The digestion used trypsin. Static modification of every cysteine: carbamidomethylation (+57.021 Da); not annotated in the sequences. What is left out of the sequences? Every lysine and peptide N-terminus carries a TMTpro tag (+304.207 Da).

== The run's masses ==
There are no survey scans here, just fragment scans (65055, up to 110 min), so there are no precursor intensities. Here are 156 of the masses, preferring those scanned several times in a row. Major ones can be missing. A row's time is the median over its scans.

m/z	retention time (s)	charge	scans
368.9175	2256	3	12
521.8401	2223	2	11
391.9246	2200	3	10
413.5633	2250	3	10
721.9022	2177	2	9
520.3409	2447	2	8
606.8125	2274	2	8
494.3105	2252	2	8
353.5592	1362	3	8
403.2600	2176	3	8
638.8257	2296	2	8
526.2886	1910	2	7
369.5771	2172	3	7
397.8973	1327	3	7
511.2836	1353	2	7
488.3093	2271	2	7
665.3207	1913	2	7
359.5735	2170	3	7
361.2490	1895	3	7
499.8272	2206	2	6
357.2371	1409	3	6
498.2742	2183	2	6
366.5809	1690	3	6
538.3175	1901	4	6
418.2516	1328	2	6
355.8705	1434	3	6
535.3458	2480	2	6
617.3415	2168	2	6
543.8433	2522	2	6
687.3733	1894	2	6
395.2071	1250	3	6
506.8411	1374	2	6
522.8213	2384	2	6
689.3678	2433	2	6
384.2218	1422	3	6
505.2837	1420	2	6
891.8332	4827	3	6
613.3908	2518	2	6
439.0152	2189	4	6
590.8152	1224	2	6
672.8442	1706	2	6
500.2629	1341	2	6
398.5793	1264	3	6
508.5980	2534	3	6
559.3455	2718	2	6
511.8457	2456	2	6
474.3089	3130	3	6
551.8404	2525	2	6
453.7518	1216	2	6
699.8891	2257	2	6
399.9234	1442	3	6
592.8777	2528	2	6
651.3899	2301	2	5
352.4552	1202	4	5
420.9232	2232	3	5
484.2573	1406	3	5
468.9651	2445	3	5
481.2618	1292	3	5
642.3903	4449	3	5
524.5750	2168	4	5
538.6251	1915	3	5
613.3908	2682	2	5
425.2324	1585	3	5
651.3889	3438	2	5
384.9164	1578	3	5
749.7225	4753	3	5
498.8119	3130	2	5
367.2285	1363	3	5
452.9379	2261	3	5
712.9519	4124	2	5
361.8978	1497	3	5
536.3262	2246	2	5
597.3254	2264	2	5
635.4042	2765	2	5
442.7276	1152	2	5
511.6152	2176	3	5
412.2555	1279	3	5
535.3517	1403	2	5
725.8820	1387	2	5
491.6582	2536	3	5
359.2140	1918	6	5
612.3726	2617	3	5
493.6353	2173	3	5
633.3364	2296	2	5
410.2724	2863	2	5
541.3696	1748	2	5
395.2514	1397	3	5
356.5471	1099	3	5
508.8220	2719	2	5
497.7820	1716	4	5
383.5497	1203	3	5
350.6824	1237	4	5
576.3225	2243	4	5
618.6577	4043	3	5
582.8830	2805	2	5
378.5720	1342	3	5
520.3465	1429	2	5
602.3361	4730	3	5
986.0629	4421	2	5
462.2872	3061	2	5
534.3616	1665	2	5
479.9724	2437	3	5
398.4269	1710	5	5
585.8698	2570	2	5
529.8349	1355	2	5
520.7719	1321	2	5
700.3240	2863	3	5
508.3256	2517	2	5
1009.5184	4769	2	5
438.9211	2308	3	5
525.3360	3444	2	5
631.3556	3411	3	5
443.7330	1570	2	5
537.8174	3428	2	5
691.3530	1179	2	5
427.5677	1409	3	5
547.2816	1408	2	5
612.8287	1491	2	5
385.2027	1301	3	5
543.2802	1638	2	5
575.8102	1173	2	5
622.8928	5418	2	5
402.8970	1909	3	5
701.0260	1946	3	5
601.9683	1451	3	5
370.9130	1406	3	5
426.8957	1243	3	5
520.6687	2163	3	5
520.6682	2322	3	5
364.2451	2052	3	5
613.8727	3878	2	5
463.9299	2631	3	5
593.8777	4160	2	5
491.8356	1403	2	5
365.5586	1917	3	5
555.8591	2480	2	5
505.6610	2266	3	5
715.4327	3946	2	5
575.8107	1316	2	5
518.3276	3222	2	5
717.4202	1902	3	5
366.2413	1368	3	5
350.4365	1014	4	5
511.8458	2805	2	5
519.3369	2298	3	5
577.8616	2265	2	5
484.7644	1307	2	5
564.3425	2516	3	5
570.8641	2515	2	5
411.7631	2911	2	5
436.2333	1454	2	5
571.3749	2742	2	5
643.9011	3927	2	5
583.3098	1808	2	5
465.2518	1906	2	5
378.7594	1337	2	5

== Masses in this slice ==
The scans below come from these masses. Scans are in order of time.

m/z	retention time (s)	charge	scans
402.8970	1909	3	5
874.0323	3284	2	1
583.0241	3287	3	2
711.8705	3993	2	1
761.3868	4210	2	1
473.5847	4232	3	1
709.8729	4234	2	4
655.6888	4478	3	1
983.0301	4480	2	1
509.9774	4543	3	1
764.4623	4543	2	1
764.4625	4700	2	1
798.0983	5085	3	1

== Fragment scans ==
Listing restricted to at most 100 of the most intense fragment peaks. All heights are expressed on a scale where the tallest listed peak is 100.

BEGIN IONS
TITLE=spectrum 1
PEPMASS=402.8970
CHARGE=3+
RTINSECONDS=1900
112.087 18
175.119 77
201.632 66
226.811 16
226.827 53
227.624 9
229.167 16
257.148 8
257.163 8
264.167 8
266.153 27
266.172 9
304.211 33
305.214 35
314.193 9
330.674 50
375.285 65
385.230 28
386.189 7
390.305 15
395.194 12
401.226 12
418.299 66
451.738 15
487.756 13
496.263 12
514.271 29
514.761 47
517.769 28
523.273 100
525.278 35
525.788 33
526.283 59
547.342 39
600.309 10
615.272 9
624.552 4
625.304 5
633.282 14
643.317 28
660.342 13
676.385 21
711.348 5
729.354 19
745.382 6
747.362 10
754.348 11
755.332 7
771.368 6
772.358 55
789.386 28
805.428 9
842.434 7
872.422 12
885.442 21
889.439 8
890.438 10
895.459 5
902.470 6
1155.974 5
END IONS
Fragment assignments:
175.119 y1 +R
201.632 y3²⁺ +AR
266.153 y4²⁺ +E
660.342 y5 +E
330.674 y5²⁺
789.386 y6 +E
395.194 y6²⁺
418.299 b1 +L
547.342 b2 +E
676.385 b3 +E
805.428 b4 +E
314.193 y2-NH3
385.230 y3-NH3
514.271 y4-NH3
257.148 y4-H2O²⁺
643.317 y5-NH3
771.368 y6-H2O
772.358 y6-NH3
386.189 y6-H2O²⁺
390.305 a1
112.087 immonium R-NH3
305.214 cleaved tag
Match: LEEEARR
Confidence in the match: 99%

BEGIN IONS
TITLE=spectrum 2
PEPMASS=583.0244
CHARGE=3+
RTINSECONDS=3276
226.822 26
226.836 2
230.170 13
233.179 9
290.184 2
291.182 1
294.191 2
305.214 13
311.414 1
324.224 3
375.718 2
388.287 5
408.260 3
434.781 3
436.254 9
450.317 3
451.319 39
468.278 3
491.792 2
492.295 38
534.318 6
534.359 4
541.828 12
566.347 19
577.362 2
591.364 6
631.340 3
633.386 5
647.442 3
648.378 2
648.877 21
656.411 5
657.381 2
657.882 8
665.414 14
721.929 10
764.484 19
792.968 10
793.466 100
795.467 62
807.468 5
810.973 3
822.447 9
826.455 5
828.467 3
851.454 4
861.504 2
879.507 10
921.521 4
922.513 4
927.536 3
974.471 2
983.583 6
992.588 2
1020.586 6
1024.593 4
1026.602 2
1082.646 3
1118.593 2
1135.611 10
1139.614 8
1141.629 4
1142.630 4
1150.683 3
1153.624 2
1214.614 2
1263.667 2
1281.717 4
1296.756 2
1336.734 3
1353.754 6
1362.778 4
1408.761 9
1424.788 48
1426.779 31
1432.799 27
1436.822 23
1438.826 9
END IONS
Fragment assignments:
451.319 y1 +K
566.347 y2 +D
665.414 y3 +V
764.484 y4 +V
879.507 y5 +D
656.411 y6²⁺ +K
436.254 b1 +M
434.781 b2²⁺ +K
983.583 b3 +D
492.295 b3²⁺
1082.646 b4 +V
541.828 b4²⁺
591.364 b5²⁺ +V
1296.756 b6 +D
648.877 b6²⁺
861.504 y5-H2O
408.260 a1
305.214 cleaved tag
Match: MKDVVDK
Confidence in the match: 99%

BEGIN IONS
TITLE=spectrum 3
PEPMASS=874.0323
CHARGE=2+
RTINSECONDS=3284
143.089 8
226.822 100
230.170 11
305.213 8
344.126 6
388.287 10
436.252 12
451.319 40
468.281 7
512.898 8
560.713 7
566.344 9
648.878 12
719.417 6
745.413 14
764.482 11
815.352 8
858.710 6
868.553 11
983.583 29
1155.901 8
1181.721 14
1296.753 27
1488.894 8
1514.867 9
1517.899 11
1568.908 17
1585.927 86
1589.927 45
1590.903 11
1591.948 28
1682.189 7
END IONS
The same neutral mass as scan 2, at another charge and at about the same time. Shared peaks include that scan's b1, b3, b6, b6²⁺, y1, y2 and y4.
Fragment assignments:
451.319 y1 +K
566.344 y2 +D
764.482 y4 +VV
436.252 b1 +M
868.553 b2 +K
983.583 b3 +D
1181.721 b5 +VV
1296.753 b6 +D
648.878 b6²⁺
305.213 cleaved tag
Match: MKDVVDK
Confidence in the match: 95%

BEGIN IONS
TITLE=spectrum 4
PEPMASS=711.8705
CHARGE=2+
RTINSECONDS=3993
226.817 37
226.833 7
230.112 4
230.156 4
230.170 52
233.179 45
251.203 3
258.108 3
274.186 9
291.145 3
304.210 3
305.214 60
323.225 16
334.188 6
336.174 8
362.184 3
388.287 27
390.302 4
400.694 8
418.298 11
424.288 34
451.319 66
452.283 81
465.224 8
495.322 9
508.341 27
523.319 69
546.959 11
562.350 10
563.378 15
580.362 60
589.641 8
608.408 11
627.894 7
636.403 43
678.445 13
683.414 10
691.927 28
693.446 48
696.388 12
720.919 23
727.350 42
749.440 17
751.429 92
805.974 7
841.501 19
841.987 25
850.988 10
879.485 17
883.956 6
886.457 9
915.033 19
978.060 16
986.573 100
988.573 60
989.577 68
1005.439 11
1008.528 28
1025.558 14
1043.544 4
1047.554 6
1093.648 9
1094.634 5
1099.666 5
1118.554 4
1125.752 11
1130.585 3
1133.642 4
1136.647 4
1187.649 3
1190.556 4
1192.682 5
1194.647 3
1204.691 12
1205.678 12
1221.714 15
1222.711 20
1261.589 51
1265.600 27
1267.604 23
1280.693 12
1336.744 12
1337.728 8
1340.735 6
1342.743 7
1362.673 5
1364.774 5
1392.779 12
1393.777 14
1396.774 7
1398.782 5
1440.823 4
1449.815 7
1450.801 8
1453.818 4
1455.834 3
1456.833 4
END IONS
Fragment assignments: -
Match: not identified

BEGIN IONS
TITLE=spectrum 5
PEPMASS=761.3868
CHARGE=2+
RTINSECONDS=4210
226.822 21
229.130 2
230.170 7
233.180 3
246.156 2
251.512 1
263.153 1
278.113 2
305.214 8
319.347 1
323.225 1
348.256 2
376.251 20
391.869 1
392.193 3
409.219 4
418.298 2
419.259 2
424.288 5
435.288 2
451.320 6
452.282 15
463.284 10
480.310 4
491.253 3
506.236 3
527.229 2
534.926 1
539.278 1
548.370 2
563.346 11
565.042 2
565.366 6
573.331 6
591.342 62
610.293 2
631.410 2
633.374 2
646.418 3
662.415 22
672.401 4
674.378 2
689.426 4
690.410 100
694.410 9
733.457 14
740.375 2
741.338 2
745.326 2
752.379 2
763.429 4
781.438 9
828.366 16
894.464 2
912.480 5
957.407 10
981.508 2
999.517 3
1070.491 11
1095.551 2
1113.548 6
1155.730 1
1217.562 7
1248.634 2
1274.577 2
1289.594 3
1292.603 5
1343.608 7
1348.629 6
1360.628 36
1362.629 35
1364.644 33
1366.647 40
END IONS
Fragment assignments:
246.156 y2 +AR
409.219 y3 +Y
610.293 y5 +SN
741.338 y6 +M
828.366 y7 +S
957.407 y8 +E
1070.491 y9 +I
452.282 b1 +F
565.366 b2 +I
694.410 b3 +E
781.438 b4 +S
912.480 b5 +M
999.517 b6 +S
1113.548 b7 +N
229.130 y2-NH3
392.193 y3-NH3
506.236 y4-NH3
763.429 b4-H2O
894.464 b5-H2O
981.508 b6-H2O
1095.551 b7-H2O
424.288 a1
752.379 p-H2O²⁺
305.214 cleaved tag
Match: FIESMSNYAR
Confidence in the match: 99%

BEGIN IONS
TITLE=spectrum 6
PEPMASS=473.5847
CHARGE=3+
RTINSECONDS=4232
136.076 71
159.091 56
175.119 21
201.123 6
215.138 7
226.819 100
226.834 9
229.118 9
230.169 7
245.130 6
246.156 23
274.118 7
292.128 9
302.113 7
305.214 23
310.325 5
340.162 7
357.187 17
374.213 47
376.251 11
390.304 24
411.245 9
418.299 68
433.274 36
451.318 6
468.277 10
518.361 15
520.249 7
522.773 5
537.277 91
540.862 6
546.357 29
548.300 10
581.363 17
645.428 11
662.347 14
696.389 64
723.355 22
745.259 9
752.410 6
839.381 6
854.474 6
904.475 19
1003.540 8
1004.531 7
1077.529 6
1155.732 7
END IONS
Fragment assignments:
175.119 y1 +R
246.156 y2 +A
374.213 y3 +Q
537.277 y4 +Y
723.355 y5 +W
418.299 b1 +I
581.363 b2 +Y
696.389 b3 +D
357.187 y3-NH3
520.249 y4-NH3
390.304 a1
274.118 int(DW-CO)
292.128 int(YQ)
302.113 int(DW)
136.076 immonium Y
159.091 immonium W
305.214 cleaved tag
Match: IYDWYQAR
Confidence in the match: 99%
Likely co-fragmented peptide: AGLVELVEINHVHR (4+), giving y3 411.245, b2 433.274, b3 546.357, b4 645.428, y5 662.347, y7 904.475, y8 1003.540

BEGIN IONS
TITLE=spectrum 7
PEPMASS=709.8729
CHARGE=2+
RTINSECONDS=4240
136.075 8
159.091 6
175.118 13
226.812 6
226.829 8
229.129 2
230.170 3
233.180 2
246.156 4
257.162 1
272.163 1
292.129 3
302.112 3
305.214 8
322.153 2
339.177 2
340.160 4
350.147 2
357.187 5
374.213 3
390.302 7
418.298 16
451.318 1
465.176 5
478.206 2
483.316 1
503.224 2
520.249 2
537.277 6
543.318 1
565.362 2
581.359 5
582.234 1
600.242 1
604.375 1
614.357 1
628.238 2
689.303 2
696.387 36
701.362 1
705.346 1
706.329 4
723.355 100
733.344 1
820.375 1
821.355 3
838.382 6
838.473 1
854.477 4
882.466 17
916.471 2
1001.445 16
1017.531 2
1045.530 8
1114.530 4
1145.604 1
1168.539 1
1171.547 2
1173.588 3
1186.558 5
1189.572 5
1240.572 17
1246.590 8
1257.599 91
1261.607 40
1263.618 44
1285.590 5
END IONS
The same neutral mass as scan 6, at another charge and at about the same time. The peaks in common include that scan's b1, b2, b3, y1, y2, y3, y4 and y5.
Fragment assignments:
175.118 y1 +R
246.156 y2 +A
374.213 y3 +Q
537.277 y4 +Y
723.355 y5 +W
838.382 y6 +D
1001.445 y7 +Y
418.298 b1 +I
581.359 b2 +Y
696.387 b3 +D
882.466 b4 +W
1045.530 b5 +Y
1173.588 b6 +Q
229.129 y2-NH3
357.187 y3-NH3
520.249 y4-NH3
706.329 y5-NH3
820.375 y6-H2O
821.355 y6-NH3
390.302 a1
854.477 a4
1017.531 a5
701.362 p-NH3²⁺
292.129 int(YQ)
302.112 int(DW)
322.153 int(WY-CO)
350.147 int(WY)
465.176 int(YDW)
478.206 int(WYQ)
628.238 int(YDWY)
136.075 immonium Y
159.091 immonium W
305.214 cleaved tag
Match: IYDWYQAR
Confidence in the match: 99%

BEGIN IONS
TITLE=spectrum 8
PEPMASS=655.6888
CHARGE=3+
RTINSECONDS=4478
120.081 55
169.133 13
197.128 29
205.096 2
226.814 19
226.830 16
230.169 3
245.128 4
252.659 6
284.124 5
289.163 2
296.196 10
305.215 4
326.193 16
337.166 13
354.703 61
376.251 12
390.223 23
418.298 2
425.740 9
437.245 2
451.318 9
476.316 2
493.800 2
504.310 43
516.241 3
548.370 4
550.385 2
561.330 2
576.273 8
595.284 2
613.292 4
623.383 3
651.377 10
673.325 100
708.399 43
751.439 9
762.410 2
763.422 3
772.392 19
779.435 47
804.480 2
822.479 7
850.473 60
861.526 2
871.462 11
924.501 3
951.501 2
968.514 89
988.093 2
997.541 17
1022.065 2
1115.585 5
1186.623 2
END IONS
Fragment assignments:
289.163 y3 +GGR
576.273 y6 +GET
673.325 y7 +P
337.166 y7²⁺
772.392 y8 +V
871.462 y9 +V
968.514 y10 +P
1115.585 y11 +F
1186.623 y12 +A
376.251 b1 +A
504.310 b2 +Q
651.377 b3 +F
708.399 b4 +G
779.435 b5 +A
850.473 b6 +A
997.541 b7 +F
762.410 b5-NH3
476.316 a2
623.383 a3
751.439 a5
822.479 a6
169.133 int(PV-CO)
197.128 int(PV)
205.096 int(FG)
245.128 int(FP)
284.124 int(PGE)
296.196 int(PVV)
120.081 immonium F
305.215 cleaved tag
Match: AQFGAAFPVVPGETGGR
Confidence in the match: 99%

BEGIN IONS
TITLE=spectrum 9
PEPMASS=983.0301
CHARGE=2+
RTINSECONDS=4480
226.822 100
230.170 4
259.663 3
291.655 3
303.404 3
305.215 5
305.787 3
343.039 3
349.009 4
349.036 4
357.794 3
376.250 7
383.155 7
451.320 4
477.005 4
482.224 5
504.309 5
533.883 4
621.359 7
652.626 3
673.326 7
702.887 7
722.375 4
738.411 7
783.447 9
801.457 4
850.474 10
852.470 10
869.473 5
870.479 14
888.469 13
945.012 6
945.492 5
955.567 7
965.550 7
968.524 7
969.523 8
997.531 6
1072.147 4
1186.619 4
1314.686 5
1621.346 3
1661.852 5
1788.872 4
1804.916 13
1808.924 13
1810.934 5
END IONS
The same neutral mass as scan 8, at another charge and at about the same time. Shared peaks include scan 8's b1, b2, b6, b7, y7, y10 and y12.
Fragment assignments:
673.326 y7
968.524 y10 +PVV
1186.619 y12 +AF
1314.686 y14 +GA
376.250 b1 +A
504.309 b2 +Q
850.474 b6
997.531 b7 +F
722.375 y15-H2O²⁺
305.215 cleaved tag
969.523 y10 iso1
Match: AQFGAAFPVVPGETGGR
Confidence in the match: 90%

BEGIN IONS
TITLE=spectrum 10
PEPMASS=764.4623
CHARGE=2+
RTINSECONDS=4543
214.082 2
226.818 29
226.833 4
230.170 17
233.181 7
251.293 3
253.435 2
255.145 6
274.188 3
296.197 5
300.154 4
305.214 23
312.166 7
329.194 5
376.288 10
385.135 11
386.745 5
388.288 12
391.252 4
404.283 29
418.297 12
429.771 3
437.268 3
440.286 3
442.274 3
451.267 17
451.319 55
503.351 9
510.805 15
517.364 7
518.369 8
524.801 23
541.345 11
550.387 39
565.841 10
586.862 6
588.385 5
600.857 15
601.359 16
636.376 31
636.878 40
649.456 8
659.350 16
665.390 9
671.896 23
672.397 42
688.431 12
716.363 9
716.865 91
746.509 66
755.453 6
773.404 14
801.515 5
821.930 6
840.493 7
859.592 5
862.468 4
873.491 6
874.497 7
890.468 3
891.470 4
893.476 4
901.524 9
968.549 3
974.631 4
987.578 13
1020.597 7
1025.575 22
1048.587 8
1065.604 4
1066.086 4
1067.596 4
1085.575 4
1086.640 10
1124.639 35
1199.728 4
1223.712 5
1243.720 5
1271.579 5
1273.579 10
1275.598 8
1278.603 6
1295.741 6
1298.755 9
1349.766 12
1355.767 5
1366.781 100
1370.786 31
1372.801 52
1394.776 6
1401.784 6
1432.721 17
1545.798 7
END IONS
Fragment assignments:
329.194 y3 +GPR
442.274 y4 +L
541.345 y5 +V
840.493 y8 +LGQ(deam)
968.549 y9 +Q
1025.575 y10 +G
1124.639 y11 +V
404.283 b1 +V
503.351 b2 +V
688.431 b4 +GQ
801.515 b5 +L
987.578 b7 +GQ(deam)
1086.640 b8 +V
1199.728 b9 +L
255.145 y2-NH3
312.166 y3-NH3
376.288 a1
755.453 p-H2O²⁺
305.214 cleaved tag
Match: VVGQLGQ(deam)VLGPR
Confidence in the match: 99%

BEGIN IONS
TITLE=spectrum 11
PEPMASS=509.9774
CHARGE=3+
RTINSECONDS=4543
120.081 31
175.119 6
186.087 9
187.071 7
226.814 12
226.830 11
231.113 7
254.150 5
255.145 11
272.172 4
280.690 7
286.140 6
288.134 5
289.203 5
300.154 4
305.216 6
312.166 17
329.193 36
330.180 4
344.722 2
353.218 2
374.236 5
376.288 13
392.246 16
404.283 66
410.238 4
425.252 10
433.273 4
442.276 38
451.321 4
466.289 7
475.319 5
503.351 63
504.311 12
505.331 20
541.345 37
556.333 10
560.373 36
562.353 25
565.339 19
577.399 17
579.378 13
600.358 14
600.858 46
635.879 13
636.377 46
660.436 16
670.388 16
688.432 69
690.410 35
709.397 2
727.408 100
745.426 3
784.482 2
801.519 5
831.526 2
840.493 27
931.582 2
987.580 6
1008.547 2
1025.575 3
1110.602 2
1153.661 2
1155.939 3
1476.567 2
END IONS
The same neutral mass as scan 10, in a different charge state and at about the same time. Recurring here: that scan's b4, b5, b7, y3, y4, y5, y8 and y10.
Fragment assignments:
175.119 y1 +R
272.172 y2 +P
329.193 y3 +G
442.276 y4 +L
541.345 y5 +V
670.388 y6 +Q(deam)
727.408 y7 +G
840.493 y8 +L
1025.575 y10 +GQ
404.283 b1 +V
503.351 b2 +V
560.373 b3 +G
688.432 b4 +Q
801.519 b5 +L
987.580 b7 +GQ(deam)
255.145 y2-NH3
312.166 y3-NH3
425.252 y4-NH3
1008.547 y10-NH3
784.482 b5-NH3
376.288 a1
660.436 a4
186.087 int(GQ)
187.071 int(GQ(deam))
286.140 int(GQ(deam)V)
300.154 int(LGQ(deam))
305.216 cleaved tag
Match: VVGQLGQ(deam)VLGPR
Confidence in the match: 99%

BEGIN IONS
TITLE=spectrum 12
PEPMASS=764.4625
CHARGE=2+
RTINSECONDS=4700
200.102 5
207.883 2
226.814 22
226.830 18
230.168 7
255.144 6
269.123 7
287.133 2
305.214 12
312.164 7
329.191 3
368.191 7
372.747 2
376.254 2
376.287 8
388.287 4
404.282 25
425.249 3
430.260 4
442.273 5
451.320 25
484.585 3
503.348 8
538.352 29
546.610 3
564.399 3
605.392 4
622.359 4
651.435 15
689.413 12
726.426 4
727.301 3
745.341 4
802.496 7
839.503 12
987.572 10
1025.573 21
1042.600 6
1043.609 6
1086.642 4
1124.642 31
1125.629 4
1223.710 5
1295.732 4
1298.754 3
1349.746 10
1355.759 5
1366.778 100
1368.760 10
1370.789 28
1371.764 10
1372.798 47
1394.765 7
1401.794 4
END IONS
Same neutral mass as scan 11, at another charge, but 3 min later. A modification may sit on another residue here, which would move the fragments between the two sites. The peaks in common include scan 11's b1, b2, b7, y3, y4 and y10.
Fragment assignments:
329.191 y3 +GPR
442.273 y4 +L
726.426 y7 +GQV
839.503 y8 +L
1025.573 y10 +GQ(deam)
1124.642 y11 +V
404.282 b1 +V
503.348 b2 +V
689.413 b4 +GQ(deam)
802.496 b5 +L
987.572 b7 +GQ
1086.642 b8 +V
255.144 y2-NH3
312.164 y3-NH3
425.249 y4-NH3
376.287 a1
305.214 cleaved tag
Match: VVGQ(deam)LGQVLGPR
Confidence in the match: 98%

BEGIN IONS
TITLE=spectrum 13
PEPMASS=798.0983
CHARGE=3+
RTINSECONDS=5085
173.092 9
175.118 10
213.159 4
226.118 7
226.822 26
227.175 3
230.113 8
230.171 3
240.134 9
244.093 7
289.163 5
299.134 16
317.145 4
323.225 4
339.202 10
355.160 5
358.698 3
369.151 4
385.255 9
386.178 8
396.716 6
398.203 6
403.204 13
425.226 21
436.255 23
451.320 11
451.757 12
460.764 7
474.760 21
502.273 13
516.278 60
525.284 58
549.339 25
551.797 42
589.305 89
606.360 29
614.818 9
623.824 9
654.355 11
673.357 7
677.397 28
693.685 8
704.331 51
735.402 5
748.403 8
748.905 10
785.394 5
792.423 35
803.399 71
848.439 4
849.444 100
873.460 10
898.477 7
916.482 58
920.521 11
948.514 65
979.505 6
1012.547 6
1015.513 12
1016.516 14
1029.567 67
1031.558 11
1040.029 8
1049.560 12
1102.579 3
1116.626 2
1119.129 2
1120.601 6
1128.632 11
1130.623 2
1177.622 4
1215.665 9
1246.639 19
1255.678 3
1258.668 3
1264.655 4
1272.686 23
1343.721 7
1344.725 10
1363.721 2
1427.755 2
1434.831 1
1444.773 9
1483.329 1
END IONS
Fragment assignments:
175.118 y1 +R
289.163 y2 +N
403.204 y3 +N
502.273 y4 +V
589.305 y5 +S
704.331 y6 +D
803.399 y7 +V
916.482 y8 +L
1029.567 y9 +L
1128.632 y10 +V
1215.665 y11 +S
1272.686 y12 +G
1343.721 y13 +A
1444.773 y14 +T
436.255 b1 +M
549.339 b2 +L
606.360 b3 +G
677.397 b4 +A
792.423 b5 +D
849.444 b6 +G
948.514 b7 +V
1049.560 b8 +T
1120.601 b9 +A
1177.622 b10 +G
1264.655 b11 +S
1363.721 b12 +V
386.178 y3-NH3
785.394 y7-H2O
898.477 y8-H2O
1012.547 y9-NH3
1427.755 y14-NH3
1031.558 b8-H2O
1102.579 b9-H2O
1246.639 b11-H2O
920.521 a7
173.092 int(TA)
213.159 int(VL)
227.175 int(LL)
230.113 int(TAG)
244.093 int(GAD)
317.145 int(TAGS)
1344.725 y13 iso1
Match: MLGADGVTAGSVLLVDSVNNR
Confidence in the match: 99%

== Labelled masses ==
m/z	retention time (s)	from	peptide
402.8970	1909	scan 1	LEEEARR
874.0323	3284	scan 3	MKDVVDK
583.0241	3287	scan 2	MKDVVDK
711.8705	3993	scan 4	unknown
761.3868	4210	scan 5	FIESMSNYAR
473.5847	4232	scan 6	IYDWYQAR
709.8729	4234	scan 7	IYDWYQAR
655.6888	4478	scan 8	AQFGAAFPVVPGETGGR
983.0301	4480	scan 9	AQFGAAFPVVPGETGGR
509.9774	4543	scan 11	VVGQLGQ(deam)VLGPR
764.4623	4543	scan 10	VVGQLGQ(deam)VLGPR
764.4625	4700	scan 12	VVGQ(deam)LGQVLGPR
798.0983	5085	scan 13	MLGADGVTAGSVLLVDSVNNR